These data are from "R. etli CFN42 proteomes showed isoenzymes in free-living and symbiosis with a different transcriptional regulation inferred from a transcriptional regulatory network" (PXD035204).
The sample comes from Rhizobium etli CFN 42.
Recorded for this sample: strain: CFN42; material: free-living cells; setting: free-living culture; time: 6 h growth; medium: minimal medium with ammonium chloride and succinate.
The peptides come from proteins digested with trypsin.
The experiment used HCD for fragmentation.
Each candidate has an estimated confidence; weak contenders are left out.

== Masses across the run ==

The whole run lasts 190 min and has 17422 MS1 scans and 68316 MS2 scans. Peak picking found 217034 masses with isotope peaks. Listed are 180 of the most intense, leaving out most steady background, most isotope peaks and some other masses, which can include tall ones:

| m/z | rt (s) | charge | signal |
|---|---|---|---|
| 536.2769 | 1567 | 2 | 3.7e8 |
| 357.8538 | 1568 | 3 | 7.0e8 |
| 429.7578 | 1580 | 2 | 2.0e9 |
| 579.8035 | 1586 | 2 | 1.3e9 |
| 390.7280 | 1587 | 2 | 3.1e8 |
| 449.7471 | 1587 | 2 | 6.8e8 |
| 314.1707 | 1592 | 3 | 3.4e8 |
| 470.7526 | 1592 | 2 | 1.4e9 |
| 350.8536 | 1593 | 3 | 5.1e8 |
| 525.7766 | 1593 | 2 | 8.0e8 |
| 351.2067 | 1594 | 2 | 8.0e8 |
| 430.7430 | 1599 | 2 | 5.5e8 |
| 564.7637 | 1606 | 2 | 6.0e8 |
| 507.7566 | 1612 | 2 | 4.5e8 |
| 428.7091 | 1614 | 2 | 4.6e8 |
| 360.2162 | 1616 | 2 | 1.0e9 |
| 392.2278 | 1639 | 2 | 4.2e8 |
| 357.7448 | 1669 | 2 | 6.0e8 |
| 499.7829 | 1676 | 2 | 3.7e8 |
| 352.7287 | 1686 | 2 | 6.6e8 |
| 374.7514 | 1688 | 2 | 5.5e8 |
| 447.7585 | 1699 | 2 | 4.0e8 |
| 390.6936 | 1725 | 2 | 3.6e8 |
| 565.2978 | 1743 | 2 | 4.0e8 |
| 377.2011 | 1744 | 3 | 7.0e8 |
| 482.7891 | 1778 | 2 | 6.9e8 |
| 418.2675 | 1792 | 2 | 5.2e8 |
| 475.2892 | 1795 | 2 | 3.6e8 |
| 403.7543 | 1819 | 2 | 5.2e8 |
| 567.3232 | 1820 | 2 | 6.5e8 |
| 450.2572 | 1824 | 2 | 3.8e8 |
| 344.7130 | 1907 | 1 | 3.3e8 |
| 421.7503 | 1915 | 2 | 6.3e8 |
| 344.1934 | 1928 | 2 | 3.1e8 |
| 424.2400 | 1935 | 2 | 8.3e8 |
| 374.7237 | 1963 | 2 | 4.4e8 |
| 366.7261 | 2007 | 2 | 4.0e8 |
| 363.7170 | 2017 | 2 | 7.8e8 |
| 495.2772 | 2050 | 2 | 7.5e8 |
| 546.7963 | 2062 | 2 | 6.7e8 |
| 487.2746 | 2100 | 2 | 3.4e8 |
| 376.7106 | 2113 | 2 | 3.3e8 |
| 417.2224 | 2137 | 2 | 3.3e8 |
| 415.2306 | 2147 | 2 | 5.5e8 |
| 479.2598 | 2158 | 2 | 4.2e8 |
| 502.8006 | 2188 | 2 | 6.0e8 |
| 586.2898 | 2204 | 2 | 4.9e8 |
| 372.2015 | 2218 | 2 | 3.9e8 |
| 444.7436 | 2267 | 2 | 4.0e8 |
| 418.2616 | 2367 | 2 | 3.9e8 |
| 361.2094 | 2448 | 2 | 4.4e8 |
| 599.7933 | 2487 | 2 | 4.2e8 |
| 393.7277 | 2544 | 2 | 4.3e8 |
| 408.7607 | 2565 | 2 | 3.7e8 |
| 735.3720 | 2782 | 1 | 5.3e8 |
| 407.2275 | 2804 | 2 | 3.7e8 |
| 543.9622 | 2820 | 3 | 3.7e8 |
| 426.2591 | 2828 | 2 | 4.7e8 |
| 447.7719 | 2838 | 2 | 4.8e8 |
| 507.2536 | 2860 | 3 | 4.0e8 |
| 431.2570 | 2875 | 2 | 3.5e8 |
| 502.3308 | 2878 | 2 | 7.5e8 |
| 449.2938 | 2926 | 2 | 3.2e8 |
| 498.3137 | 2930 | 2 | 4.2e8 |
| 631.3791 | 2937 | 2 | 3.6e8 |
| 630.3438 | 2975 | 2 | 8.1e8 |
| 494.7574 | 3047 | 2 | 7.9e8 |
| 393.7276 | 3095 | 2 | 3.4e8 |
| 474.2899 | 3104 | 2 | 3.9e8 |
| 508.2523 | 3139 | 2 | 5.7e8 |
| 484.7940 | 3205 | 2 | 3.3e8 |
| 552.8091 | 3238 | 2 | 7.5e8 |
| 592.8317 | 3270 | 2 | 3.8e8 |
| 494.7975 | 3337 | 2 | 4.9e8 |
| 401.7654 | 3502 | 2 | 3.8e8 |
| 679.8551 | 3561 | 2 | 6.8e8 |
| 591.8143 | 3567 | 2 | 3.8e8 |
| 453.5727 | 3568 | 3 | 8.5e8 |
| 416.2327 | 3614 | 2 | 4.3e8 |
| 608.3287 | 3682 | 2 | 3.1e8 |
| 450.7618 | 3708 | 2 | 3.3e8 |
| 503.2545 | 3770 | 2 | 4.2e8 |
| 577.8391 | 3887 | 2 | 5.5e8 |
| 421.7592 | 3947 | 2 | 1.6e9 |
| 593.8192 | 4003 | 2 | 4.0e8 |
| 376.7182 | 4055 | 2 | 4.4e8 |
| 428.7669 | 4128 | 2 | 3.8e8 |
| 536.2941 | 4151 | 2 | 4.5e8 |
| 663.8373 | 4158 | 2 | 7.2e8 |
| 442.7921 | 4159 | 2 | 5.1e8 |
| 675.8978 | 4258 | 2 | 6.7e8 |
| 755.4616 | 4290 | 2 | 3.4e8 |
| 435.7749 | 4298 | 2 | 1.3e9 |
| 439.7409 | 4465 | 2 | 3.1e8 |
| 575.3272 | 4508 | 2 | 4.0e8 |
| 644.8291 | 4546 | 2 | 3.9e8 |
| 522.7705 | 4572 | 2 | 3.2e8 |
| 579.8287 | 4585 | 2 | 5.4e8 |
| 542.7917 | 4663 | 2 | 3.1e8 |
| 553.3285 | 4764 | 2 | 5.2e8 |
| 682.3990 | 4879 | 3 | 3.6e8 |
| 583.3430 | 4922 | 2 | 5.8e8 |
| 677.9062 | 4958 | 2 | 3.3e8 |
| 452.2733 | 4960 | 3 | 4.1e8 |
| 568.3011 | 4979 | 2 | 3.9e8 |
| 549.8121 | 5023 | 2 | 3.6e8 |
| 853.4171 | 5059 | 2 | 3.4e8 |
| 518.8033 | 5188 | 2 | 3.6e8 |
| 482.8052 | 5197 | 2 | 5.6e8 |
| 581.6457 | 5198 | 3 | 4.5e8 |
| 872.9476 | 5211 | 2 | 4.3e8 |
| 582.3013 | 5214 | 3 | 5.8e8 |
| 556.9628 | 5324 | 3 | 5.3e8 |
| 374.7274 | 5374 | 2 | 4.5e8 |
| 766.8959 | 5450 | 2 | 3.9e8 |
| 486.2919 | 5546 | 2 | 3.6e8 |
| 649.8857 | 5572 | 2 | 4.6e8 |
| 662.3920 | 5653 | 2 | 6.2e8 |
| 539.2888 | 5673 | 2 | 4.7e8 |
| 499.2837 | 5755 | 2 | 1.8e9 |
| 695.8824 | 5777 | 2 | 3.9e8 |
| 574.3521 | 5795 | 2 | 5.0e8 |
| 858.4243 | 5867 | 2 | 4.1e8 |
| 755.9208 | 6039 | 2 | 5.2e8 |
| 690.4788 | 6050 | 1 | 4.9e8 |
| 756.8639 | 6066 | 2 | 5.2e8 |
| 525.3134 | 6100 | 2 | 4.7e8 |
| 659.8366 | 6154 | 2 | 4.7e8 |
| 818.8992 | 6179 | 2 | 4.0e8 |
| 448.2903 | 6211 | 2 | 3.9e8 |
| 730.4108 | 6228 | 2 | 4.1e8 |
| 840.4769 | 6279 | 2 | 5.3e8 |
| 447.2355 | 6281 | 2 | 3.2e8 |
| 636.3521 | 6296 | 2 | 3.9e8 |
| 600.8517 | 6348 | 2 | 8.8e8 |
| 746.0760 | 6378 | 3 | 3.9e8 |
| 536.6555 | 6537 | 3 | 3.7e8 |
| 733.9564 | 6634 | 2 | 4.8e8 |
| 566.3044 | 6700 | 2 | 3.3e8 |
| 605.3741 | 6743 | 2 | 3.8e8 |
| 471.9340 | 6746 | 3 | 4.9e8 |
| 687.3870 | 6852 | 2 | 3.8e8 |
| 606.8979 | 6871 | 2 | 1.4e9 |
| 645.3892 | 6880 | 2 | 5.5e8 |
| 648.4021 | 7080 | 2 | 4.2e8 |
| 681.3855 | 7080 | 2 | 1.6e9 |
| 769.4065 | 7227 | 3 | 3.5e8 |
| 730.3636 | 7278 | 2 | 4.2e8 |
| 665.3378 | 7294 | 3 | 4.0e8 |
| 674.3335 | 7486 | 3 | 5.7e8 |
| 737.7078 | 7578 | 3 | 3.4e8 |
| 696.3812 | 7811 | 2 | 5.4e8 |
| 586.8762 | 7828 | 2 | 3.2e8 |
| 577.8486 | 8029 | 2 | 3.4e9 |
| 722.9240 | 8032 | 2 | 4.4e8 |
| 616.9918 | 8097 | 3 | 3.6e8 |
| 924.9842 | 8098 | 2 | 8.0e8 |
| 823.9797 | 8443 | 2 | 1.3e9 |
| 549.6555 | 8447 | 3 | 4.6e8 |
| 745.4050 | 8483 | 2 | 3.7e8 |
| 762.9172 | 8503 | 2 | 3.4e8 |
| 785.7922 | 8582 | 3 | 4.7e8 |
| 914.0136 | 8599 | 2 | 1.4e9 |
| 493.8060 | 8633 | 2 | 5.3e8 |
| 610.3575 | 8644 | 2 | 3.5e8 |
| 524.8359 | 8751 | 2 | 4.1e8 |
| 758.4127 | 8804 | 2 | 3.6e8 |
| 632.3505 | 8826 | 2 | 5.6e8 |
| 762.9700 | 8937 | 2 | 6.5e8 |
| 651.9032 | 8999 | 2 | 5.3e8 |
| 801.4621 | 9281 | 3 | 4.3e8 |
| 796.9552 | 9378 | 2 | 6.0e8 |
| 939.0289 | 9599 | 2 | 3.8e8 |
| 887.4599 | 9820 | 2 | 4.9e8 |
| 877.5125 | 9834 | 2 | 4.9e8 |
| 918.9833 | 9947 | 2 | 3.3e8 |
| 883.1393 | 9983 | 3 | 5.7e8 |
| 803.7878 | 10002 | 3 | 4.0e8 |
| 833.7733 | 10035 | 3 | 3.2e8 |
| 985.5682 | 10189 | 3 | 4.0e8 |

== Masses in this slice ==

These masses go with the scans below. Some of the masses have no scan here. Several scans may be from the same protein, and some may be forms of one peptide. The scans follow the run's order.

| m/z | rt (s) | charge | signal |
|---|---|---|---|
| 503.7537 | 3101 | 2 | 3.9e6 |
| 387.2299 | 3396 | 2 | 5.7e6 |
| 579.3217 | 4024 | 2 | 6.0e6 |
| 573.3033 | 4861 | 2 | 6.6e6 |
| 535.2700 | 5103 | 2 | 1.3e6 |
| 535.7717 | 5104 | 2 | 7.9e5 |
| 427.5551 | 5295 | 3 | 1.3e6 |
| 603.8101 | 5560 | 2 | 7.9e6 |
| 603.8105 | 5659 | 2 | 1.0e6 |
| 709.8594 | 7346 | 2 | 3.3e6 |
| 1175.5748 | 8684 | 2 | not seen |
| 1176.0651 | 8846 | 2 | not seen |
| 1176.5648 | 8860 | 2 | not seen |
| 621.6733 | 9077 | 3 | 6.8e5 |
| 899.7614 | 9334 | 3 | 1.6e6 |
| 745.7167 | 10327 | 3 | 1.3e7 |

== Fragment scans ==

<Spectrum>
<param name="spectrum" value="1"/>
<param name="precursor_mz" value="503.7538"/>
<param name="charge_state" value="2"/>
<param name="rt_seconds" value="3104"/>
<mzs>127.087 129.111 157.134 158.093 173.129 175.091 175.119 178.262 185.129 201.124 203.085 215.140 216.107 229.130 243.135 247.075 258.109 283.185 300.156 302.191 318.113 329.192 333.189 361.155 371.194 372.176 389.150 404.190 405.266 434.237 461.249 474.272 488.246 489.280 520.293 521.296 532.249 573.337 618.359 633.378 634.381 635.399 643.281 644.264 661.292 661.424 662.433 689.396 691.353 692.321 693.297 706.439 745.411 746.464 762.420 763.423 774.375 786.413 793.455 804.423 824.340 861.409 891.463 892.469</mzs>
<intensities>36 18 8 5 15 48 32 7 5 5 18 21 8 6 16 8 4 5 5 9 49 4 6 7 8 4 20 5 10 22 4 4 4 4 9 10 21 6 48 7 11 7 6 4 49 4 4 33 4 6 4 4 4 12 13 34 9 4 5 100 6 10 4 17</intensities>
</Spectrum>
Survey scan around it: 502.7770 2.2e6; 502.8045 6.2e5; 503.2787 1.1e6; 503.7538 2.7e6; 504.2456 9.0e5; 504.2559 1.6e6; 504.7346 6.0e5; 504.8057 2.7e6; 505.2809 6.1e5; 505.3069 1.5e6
Peak labels: [(175.12, "y1"), (333.19, "y3"), (434.24, "y4"), (618.36, "y6"), (689.40, "y7"), (804.42, "y8"), (203.09, "b2"), (318.11, "b3"), (389.15, "b4"), (158.09, "y1-NH3"), (229.13, "y2-NH3"), (488.25, "y5-NH3"), (786.41, "y8-H2O"), (175.09, "a2"), (361.16, "a4"), (157.13, "int AI-CO"), (185.13, "int AI"), (247.08, "int MD"), (300.16, "int DAI"), (371.19, "int DAIA")]
Best candidate: AMDAIATSAR (99%)
From: Methyl accepting chemotaxis protein (mcpCf, Q2JYJ5)

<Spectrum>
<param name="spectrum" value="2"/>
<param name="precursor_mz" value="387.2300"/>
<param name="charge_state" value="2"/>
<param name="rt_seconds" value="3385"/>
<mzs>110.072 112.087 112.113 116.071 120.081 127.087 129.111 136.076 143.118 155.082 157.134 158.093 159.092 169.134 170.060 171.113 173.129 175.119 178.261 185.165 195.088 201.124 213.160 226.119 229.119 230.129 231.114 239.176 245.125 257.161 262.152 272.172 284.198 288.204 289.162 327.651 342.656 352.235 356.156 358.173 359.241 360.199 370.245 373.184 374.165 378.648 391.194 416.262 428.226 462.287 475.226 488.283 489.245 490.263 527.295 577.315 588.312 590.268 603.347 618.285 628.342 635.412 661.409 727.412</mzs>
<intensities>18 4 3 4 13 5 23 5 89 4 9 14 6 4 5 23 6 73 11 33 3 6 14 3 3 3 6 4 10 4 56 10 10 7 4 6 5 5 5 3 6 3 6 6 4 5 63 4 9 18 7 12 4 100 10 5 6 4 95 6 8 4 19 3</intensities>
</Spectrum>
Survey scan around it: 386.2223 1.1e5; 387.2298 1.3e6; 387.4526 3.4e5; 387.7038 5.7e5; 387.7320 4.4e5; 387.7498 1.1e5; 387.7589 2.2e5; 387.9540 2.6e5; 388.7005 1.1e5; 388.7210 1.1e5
Peak labels: [(175.12, "y1"), (262.15, "y2"), (391.19, "y3"), (490.26, "y4"), (603.35, "y5"), (171.11, "b2"), (284.20, "b3"), (158.09, "y1-NH3"), (245.13, "y2-NH3"), (373.18, "y3-H2O"), (374.17, "y3-NH3"), (143.12, "a2"), (185.17, "int LV-CO"), (201.12, "int VE-CO"), (213.16, "int LV"), (229.12, "int VE"), (112.09, "imm(R-NH3)")]
Best candidate: GLLVESR (80%)
From: L-asparaginase II protein (RHE_CH01144, Q2KB35), if the peptide is right

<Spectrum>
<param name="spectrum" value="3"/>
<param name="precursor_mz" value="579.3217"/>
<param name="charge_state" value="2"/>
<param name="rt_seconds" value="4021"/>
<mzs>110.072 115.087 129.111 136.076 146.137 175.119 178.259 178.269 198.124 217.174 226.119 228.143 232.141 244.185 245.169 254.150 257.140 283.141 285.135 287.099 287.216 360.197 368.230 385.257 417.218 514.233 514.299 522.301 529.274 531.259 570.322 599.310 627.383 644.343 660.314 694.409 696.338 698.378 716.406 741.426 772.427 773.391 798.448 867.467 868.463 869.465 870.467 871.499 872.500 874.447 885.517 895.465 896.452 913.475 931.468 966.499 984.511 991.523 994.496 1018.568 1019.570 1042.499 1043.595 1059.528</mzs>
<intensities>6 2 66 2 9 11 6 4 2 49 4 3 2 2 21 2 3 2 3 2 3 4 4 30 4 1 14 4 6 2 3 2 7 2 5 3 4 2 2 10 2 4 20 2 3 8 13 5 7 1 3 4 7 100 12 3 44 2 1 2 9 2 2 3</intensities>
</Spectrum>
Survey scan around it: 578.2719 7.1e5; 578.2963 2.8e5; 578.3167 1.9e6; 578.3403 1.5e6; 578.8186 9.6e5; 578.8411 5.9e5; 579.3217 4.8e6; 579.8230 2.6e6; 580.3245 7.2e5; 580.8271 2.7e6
Peak labels: [(175.12, "y1"), (385.26, "y3"), (514.30, "y4"), (627.38, "y5"), (531.26, "b6"), (644.34, "b7"), (773.39, "b8"), (368.23, "y3-NH3"), (570.32, "parent-H2O^2+")]
Best candidate: MATGIGLEPLR (35%)
From: a variant or close relative of L-asparaginase II protein (RHE_CH01144, Q2KB35), if the peptide is right

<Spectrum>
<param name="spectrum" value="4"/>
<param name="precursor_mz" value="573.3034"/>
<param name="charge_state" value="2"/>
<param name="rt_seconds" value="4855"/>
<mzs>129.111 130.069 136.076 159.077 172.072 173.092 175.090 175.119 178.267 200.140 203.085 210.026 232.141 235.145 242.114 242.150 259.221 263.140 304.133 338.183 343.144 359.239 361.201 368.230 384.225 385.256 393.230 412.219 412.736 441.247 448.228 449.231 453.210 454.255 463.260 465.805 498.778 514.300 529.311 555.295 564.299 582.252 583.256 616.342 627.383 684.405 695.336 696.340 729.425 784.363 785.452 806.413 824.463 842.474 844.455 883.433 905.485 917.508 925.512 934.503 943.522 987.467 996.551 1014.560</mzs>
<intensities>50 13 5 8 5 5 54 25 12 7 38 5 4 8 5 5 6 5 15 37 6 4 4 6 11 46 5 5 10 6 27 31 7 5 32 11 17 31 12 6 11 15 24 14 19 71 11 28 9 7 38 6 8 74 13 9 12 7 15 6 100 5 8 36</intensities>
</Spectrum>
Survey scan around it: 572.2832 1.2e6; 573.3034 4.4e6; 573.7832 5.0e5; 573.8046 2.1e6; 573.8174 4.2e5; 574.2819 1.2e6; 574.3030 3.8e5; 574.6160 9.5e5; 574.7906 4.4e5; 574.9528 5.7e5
Peak labels: [(175.12, "y1"), (385.26, "y3"), (514.30, "y4"), (627.38, "y5"), (684.41, "y6"), (785.45, "y7"), (393.23, "y7^2+"), (842.47, "y8"), (943.52, "y9"), (1014.56, "y10"), (203.09, "b2"), (304.13, "b3"), (368.23, "y3-NH3"), (384.23, "y7-H2O^2+"), (824.46, "y8-H2O"), (412.74, "y8-H2O^2+"), (925.51, "y9-H2O"), (463.26, "y9-H2O^2+"), (996.55, "y10-H2O"), (498.78, "y10-H2O^2+"), (343.14, "b4-H2O"), (175.09, "a2"), (564.30, "parent-H2O^2+"), (159.08, "int TG"), (173.09, "int AT")]
Best candidate: MATGTGLEPLR (99%)
From: L-asparaginase II protein (RHE_CH01144, Q2KB35)

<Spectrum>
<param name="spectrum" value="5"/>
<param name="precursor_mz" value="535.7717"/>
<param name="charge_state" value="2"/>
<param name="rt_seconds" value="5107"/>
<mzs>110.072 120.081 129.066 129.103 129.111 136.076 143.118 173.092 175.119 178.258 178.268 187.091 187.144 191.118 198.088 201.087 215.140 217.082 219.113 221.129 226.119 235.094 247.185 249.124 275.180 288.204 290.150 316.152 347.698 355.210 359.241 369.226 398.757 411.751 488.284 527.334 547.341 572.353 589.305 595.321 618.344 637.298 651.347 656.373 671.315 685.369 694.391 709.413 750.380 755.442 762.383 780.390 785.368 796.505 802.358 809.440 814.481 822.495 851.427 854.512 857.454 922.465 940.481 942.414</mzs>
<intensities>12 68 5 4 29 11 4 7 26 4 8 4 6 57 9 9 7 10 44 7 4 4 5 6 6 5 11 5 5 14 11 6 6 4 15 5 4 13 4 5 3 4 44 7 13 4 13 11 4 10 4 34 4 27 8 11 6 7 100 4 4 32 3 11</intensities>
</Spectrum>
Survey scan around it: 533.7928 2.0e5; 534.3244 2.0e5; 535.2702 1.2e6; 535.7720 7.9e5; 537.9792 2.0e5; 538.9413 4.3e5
Peak labels: [(175.12, "y1"), (288.20, "y2"), (359.24, "y3"), (488.28, "y4"), (651.35, "y5"), (780.39, "y6"), (851.43, "y7"), (922.47, "y8"), (219.11, "b2"), (290.15, "b3"), (762.38, "y6-H2O"), (191.12, "a2"), (173.09, "int AE-CO"), (201.09, "int AE"), (120.08, "imm(F)"), (136.08, "imm(Y)")]
Best candidate: FAAEYEALR isolated at M+1 (99%)
From: Methyl accepting chemotaxis protein (mcpCf, Q2JYJ5)

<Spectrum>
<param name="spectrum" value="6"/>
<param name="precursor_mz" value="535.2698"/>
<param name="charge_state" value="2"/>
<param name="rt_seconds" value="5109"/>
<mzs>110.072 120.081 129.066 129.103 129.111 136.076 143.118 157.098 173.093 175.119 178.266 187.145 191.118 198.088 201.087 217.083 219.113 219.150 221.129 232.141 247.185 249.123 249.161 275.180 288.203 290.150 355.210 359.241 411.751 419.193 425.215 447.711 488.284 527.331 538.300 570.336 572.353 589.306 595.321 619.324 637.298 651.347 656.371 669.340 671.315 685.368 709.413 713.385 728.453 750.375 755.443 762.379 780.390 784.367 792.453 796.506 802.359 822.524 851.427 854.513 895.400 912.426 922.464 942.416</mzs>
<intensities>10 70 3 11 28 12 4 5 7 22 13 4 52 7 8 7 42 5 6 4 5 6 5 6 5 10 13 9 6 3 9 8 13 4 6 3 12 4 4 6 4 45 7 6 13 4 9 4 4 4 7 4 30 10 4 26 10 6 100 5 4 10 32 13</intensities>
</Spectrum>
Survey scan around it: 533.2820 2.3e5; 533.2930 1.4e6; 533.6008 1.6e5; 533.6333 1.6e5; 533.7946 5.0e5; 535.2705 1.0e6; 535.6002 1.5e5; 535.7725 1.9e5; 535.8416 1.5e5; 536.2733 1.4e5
Peak labels: [(175.12, "y1"), (288.20, "y2"), (359.24, "y3"), (488.28, "y4"), (651.35, "y5"), (780.39, "y6"), (851.43, "y7"), (922.46, "y8"), (219.11, "b2"), (290.15, "b3"), (419.19, "b4"), (762.38, "y6-H2O"), (191.12, "a2"), (173.09, "int AE-CO"), (201.09, "int AE"), (120.08, "imm(F)"), (136.08, "imm(Y)")]
Best candidate: FAAEYEALR (99%)
From: Methyl accepting chemotaxis protein (mcpCf, Q2JYJ5)

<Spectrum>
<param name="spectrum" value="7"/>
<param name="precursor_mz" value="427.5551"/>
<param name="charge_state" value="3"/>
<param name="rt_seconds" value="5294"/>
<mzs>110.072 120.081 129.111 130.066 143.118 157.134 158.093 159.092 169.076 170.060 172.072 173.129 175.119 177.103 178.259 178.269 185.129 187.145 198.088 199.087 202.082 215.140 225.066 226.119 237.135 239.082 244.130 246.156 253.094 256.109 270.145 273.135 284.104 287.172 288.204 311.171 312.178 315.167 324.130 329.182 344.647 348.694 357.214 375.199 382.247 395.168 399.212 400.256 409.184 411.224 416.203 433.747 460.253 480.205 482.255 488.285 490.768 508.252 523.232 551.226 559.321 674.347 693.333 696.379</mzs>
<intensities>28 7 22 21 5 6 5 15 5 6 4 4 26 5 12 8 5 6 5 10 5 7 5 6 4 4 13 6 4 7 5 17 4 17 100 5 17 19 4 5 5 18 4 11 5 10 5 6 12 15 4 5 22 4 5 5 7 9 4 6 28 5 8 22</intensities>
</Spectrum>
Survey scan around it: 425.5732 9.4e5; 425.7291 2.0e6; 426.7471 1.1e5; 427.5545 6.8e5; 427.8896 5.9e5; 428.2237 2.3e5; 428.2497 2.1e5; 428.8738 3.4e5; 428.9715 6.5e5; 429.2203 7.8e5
Peak labels: [(175.12, "y1"), (288.20, "y2"), (460.25, "y4"), (559.32, "y5"), (696.38, "y6"), (348.69, "y6^2+"), (433.75, "y8^2+"), (490.77, "y9^2+"), (158.09, "y1-NH3"), (482.26, "y9-NH3^2+"), (284.10, "b2-NH3"), (273.14, "a2"), (172.07, "int NG"), (237.14, "int HV"), (409.18, "int HVGD"), (110.07, "imm(H)"), (159.09, "imm(W)")]
Best candidate: NWNGIHVGDIR (99%)
From: L-asparaginase II protein (RHE_CH01144, Q2KB35)

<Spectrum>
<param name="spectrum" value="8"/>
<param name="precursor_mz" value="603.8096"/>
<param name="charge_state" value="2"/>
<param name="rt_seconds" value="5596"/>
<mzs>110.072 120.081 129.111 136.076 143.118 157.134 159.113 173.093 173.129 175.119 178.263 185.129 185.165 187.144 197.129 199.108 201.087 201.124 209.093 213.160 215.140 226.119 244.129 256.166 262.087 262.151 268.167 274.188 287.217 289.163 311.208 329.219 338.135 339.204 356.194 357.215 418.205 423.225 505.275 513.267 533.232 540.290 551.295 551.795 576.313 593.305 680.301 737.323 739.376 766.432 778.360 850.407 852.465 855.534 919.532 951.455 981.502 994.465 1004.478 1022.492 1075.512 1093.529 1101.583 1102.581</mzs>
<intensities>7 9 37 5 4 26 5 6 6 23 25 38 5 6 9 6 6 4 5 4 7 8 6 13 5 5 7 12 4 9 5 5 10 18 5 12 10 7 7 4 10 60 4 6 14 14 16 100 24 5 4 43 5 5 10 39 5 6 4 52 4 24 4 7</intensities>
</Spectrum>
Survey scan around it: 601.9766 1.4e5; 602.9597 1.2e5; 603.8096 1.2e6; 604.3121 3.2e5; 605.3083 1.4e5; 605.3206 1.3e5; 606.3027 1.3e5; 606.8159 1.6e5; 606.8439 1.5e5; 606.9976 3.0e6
Peak labels: [(175.12, "y1"), (289.16, "y2"), (418.21, "y3"), (533.23, "y4"), (680.30, "y5"), (737.32, "y6"), (850.41, "y7"), (951.46, "y8"), (1022.49, "y9"), (1093.53, "y10"), (185.13, "b2"), (256.17, "b3"), (357.22, "b4"), (1004.48, "y9-H2O"), (1075.51, "y10-H2O"), (339.20, "b4-H2O"), (157.13, "a2"), (329.22, "a4"), (173.09, "int AT"), (187.14, "int TL-CO"), (197.13, "int TL-H2O"), (215.14, "int TL"), (226.12, "int AAT-H2O"), (244.13, "int AAT"), (120.08, "imm(F)")]
Best candidate: IAATLGFDENR (99%)
From: Phosphoserine phosphatase (serB, Q2K6H3)

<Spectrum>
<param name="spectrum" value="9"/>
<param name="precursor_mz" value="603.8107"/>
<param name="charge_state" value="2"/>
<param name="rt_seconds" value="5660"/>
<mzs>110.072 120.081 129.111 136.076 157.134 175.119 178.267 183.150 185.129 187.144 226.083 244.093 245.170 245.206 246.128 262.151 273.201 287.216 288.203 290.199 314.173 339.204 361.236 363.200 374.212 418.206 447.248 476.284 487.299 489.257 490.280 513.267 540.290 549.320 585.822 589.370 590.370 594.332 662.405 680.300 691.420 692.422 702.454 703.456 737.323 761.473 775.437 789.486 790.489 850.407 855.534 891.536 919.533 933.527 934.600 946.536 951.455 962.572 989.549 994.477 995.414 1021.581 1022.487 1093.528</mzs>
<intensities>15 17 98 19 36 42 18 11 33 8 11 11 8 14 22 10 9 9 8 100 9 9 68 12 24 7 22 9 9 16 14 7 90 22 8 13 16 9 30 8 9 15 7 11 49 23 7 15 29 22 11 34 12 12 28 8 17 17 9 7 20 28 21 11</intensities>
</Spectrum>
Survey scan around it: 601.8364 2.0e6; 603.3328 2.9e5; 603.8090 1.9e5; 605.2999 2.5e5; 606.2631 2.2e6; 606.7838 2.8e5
The same precursor as scan 8. Shared peaks include that scan's y1, y3, y5, y6, y7, y8, y9 and y10.
Peak labels: [(175.12, "y1"), (418.21, "y3"), (680.30, "y5"), (737.32, "y6"), (850.41, "y7"), (951.46, "y8"), (1022.49, "y9"), (1093.53, "y10"), (185.13, "b2"), (339.20, "b4-H2O"), (157.13, "a2"), (120.08, "imm(F)")]
Best candidate: IAATLGFDENR (99%)
From: Phosphoserine phosphatase (serB, Q2K6H3)
Further peaks fit a co-eluting peptide: ENATSLLITSR (2+), giving b2 244.09, y2 262.15, y3 363.20, y4 476.28, y5 589.37, y6 702.45, y7 789.49

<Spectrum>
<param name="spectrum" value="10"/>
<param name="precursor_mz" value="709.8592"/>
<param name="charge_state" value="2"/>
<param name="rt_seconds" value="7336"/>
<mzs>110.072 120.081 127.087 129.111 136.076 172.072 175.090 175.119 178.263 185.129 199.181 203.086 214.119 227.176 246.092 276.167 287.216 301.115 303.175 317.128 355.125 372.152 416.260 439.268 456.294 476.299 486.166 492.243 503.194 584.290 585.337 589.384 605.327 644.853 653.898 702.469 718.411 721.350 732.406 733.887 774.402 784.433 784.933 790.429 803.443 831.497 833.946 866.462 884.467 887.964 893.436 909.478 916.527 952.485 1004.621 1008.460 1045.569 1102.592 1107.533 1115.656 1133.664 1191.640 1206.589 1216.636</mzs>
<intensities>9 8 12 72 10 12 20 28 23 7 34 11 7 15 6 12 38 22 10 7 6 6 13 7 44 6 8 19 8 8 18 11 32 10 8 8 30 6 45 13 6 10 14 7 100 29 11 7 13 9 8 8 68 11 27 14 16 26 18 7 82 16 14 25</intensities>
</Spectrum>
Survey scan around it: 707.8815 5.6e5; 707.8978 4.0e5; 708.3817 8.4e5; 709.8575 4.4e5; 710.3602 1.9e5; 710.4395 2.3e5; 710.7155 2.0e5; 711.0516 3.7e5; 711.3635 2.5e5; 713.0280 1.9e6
Peak labels: [(175.12, "y1"), (456.29, "y4"), (585.34, "y5"), (732.41, "y6"), (803.44, "y7"), (916.53, "y8"), (1045.57, "y9"), (1102.59, "y10"), (1216.64, "y11"), (203.09, "b2"), (317.13, "b3"), (503.19, "b5"), (439.27, "y4-NH3"), (486.17, "b5-NH3"), (175.09, "a2"), (301.12, "int NGE"), (120.08, "imm(F)")]
Best candidate: AMNGEIAFEPALR (99%)
From: Phosphoserine phosphatase (serB, Q2K6H3)

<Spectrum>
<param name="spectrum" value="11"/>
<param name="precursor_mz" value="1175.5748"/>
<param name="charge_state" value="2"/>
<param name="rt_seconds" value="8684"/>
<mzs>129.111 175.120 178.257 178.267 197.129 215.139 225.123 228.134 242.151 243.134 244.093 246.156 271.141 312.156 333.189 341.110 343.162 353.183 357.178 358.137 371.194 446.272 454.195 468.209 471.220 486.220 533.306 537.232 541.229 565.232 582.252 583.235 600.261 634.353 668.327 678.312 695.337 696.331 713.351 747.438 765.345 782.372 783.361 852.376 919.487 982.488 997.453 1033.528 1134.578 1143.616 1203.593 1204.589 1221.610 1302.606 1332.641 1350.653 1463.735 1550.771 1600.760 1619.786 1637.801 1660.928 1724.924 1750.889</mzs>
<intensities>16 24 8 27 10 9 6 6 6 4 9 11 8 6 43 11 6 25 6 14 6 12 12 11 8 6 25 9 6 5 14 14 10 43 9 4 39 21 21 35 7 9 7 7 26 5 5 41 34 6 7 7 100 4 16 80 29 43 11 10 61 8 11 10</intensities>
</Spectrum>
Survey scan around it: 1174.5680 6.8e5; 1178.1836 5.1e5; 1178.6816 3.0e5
Peak labels: [(175.12, "y1"), (246.16, "y2"), (333.19, "y3"), (446.27, "y4"), (533.31, "y5"), (634.35, "y6"), (747.44, "y7"), (919.49, "y9"), (1033.53, "y10"), (1134.58, "y11"), (1221.61, "y12"), (1350.65, "y13"), (1463.74, "y14"), (1550.77, "y15"), (1637.80, "y16"), (1750.89, "y17"), (243.13, "b2"), (371.19, "b3"), (486.22, "b4"), (600.26, "b5"), (713.35, "b6"), (1203.59, "y12-H2O"), (1204.59, "y12-NH3"), (1332.64, "y13-H2O"), (1619.79, "y16-H2O"), (225.12, "b2-H2O"), (353.18, "b3-H2O"), (468.21, "b4-H2O"), (582.25, "b5-H2O"), (583.24, "b5-NH3"), (695.34, "b6-H2O"), (782.37, "b7-H2O"), (783.36, "b7-NH3"), (982.49, "b9-H2O"), (215.14, "a2"), (228.13, "int NL"), (242.15, "int LQ"), (244.09, "int QD"), (343.16, "int DNL"), (357.18, "int LQD"), (358.14, "int QDN"), (471.22, "int LQDN")]
Best candidate: ELQDNLSSLESTNGDITSLSAR (99%)
From: 0-antigen polymerase (RHE_PB00003, Q2K1S9)

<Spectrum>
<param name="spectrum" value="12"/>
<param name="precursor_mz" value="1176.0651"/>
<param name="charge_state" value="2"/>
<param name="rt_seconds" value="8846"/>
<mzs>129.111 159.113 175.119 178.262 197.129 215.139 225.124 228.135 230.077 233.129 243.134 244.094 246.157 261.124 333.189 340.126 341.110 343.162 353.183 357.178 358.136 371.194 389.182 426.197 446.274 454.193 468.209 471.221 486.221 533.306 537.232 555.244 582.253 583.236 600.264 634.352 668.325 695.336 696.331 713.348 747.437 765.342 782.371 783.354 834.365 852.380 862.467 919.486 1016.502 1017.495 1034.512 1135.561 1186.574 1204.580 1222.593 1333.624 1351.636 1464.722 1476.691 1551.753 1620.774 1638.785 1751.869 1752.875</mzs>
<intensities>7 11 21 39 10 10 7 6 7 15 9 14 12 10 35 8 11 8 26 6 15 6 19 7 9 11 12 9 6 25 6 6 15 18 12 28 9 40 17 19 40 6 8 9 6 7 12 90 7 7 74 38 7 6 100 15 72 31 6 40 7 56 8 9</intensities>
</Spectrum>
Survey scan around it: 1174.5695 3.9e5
Relative to scan 11, this peptide measures about 0.98 Da heavier. Shared peaks include that scan's y1, y2, y3, y4, y5, y6, y7 and y9. Moved by the same mass: scan 11's y10 to 1034.51, y11 to 1135.56, y12 to 1222.59, y13 to 1351.64, y14 to 1464.72.
Peak labels: [(175.12, "y1"), (246.16, "y2"), (333.19, "y3"), (446.27, "y4"), (533.31, "y5"), (634.35, "y6"), (747.44, "y7"), (862.47, "y8"), (919.49, "y9"), (1034.51, "y10"), (1135.56, "y11"), (1222.59, "y12"), (1351.64, "y13"), (1464.72, "y14"), (1551.75, "y15"), (1638.79, "y16"), (1751.87, "y17"), (243.13, "b2"), (371.19, "b3"), (486.22, "b4"), (600.26, "b5"), (713.35, "b6"), (1016.50, "y10-H2O"), (1017.50, "y10-NH3"), (1204.58, "y12-H2O"), (1333.62, "y13-H2O"), (1620.77, "y16-H2O"), (225.12, "b2-H2O"), (353.18, "b3-H2O"), (468.21, "b4-H2O"), (582.25, "b5-H2O"), (583.24, "b5-NH3"), (695.34, "b6-H2O"), (782.37, "b7-H2O"), (783.35, "b7-NH3"), (215.14, "a2"), (228.14, "int NL"), (230.08, "int DN"), (244.09, "int QD"), (343.16, "int DNL"), (357.18, "int LQD"), (358.14, "int QDN"), (471.22, "int LQDN"), (1752.88, "y17 isotope")]
Best candidate: ELQDNLSSLESTN(deam)GDITSLSAR (99%)
From: 0-antigen polymerase (RHE_PB00003, Q2K1S9)

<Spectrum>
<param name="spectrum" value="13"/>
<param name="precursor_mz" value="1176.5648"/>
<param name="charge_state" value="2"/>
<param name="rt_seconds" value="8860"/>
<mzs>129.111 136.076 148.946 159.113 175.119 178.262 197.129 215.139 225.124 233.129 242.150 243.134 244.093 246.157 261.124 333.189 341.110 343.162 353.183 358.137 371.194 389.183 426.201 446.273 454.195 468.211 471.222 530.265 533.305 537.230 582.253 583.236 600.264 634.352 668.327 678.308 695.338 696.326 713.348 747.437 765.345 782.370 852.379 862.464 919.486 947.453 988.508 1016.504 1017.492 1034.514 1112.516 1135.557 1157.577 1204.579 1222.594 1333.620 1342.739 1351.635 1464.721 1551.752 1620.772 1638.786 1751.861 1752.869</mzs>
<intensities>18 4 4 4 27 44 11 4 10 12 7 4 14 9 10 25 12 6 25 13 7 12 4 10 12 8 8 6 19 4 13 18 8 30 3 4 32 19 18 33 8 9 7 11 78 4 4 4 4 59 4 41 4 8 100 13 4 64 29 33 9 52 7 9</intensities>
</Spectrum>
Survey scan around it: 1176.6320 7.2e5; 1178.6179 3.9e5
Peak labels: [(175.12, "y1"), (246.16, "y2"), (333.19, "y3"), (446.27, "y4"), (533.31, "y5"), (634.35, "y6"), (747.44, "y7"), (862.46, "y8"), (919.49, "y9"), (1034.51, "y10"), (1135.56, "y11"), (1222.59, "y12"), (1351.64, "y13"), (1464.72, "y14"), (1551.75, "y15"), (1638.79, "y16"), (1751.86, "y17"), (243.13, "b2"), (371.19, "b3"), (600.26, "b5"), (713.35, "b6"), (1016.50, "y10-H2O"), (1017.49, "y10-NH3"), (1204.58, "y12-H2O"), (1333.62, "y13-H2O"), (1620.77, "y16-H2O"), (225.12, "b2-H2O"), (353.18, "b3-H2O"), (468.21, "b4-H2O"), (582.25, "b5-H2O"), (583.24, "b5-NH3"), (695.34, "b6-H2O"), (696.33, "b6-NH3"), (782.37, "b7-H2O"), (1112.52, "b10-NH3"), (215.14, "a2"), (242.15, "int LQ"), (244.09, "int QD"), (343.16, "int DNL"), (358.14, "int QDN"), (471.22, "int LQDN"), (1752.87, "y17 isotope")]
Best candidate: ELQDNLSSLESTN(deam)GDITSLSAR isolated at M+1 (90%)
From: 0-antigen polymerase (RHE_PB00003, Q2K1S9)

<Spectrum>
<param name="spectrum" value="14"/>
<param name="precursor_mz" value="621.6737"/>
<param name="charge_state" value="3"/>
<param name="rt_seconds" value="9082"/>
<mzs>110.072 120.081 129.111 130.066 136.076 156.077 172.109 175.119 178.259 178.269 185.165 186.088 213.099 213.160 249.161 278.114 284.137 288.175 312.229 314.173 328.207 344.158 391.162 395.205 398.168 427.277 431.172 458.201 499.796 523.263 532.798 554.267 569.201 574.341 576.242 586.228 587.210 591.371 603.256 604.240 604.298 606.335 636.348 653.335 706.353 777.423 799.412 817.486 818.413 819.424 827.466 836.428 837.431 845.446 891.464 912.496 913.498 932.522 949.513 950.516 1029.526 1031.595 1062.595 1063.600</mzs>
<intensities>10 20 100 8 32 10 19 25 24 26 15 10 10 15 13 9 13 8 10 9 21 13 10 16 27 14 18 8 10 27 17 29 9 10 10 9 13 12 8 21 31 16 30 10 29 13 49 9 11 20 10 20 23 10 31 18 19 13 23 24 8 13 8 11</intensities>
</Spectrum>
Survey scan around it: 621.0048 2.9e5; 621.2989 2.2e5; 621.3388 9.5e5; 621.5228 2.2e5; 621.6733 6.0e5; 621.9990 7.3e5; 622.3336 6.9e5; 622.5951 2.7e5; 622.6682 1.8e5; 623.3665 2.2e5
Peak labels: [(175.12, "y1"), (395.21, "y3"), (523.26, "y4"), (636.35, "y5"), (799.41, "y6"), (912.50, "y7"), (836.43, "b8"), (949.51, "b9"), (1062.60, "b10"), (818.41, "b8-H2O"), (110.07, "imm(H)"), (136.08, "imm(Y)"), (837.43, "b8 isotope"), (913.50, "y7 isotope"), (950.52, "b9 isotope"), (1063.60, "b10 isotope")]
Best candidate: INHADLTALLYIQGYR isolated at M+2 (90%)
From: Phosphoserine phosphatase (serB, Q2K6H3)

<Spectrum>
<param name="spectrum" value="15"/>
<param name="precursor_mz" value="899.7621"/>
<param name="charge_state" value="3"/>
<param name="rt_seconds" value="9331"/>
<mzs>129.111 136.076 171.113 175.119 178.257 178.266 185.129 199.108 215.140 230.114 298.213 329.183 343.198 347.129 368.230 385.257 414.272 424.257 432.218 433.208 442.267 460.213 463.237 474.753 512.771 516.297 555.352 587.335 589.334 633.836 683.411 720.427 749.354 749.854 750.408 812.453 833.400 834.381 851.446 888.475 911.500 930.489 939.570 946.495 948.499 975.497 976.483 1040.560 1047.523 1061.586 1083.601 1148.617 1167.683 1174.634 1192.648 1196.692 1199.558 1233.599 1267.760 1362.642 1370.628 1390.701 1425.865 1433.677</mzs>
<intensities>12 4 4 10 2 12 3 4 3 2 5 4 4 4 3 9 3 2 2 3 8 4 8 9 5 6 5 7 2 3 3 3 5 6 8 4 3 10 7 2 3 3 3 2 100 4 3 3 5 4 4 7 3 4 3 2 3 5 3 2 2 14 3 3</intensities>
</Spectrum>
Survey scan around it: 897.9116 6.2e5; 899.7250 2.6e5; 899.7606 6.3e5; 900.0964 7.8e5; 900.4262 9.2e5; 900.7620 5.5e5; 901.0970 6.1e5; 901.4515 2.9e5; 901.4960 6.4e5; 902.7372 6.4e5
Peak labels: [(175.12, "y1"), (385.26, "y3"), (516.30, "y4"), (587.34, "y5"), (851.45, "y7"), (948.50, "y8"), (474.75, "y8^2+"), (1061.59, "y9"), (1148.62, "y10"), (215.14, "b2"), (343.20, "b4"), (442.27, "b5"), (555.35, "b6"), (683.41, "b8"), (812.45, "b9"), (368.23, "y3-NH3"), (930.49, "y8-H2O"), (424.26, "b5-H2O"), (414.27, "a5"), (171.11, "int AV"), (199.11, "int PT"), (230.11, "int TGA"), (329.18, "int TGAV"), (433.21, "int PTYA"), (136.08, "imm(Y)")]
Best candidate: LTGAVLGAESC(cam)GTDGC(cam)SIPTYAMPLR (99%)
From: L-asparaginase II protein (RHE_CH01144, Q2KB35)

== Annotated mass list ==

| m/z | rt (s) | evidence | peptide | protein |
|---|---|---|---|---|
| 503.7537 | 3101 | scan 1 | AMDAIATSAR | mcpCf |
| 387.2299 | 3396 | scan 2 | GLLVESR (uncertain) | L-asparaginase II protein (Q2KB35), if the peptide is right |
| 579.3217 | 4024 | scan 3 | MATGIGLEPLR (only a guess) | a variant or close relative of L-asparaginase II protein (Q2KB35), if the peptide is right |
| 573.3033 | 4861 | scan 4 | MATGTGLEPLR | L-asparaginase II protein (Q2KB35) |
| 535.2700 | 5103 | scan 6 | FAAEYEALR | mcpCf |
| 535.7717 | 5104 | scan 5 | FAAEYEALR isolated at M+1 | mcpCf |
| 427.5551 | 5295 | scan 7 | NWNGIHVGDIR | L-asparaginase II protein (Q2KB35) |
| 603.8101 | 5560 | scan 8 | IAATLGFDENR | serB |
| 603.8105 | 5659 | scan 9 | IAATLGFDENR | serB |
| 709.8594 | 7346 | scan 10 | AMNGEIAFEPALR | serB |
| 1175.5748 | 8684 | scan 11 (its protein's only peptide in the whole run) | ELQDNLSSLESTNGDITSLSAR | 0-antigen polymerase (Q2K1S9) (rests on one peptide) |
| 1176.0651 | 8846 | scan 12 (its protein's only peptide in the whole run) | ELQDNLSSLESTN(deam)GDITSLSAR | 0-antigen polymerase (Q2K1S9) (rests on one peptide) |
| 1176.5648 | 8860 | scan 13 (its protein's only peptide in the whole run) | ELQDNLSSLESTN(deam)GDITSLSAR isolated at M+1 | 0-antigen polymerase (Q2K1S9) (rests on one peptide) |
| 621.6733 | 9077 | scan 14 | INHADLTALLYIQGYR isolated at M+2 | serB |
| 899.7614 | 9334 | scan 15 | LTGAVLGAESC(cam)GTDGC(cam)SIPTYAMPLR | L-asparaginase II protein (Q2KB35) |
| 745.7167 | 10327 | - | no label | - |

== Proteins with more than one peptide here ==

- Scans 1, 5 and 6: 2 peptides of Methyl accepting chemotaxis protein (mcpCf, Q2JYJ5). These scans cover residues 320-328 and 530-539 of its 625 residues.
- Scans 4, 7 and 15: 3 peptides of L-asparaginase II protein (RHE_CH01144, Q2KB35). These scans cover residues 173-198, 207-217 and 318-328 of its 335 residues. Scans 2 and 3 may belong here too.
- Scans 8, 9, 10 and 14: 3 peptides of Phosphoserine phosphatase (serB, Q2K6H3). These scans cover residues 117-129, 185-195 and 274-289 of its 296 residues.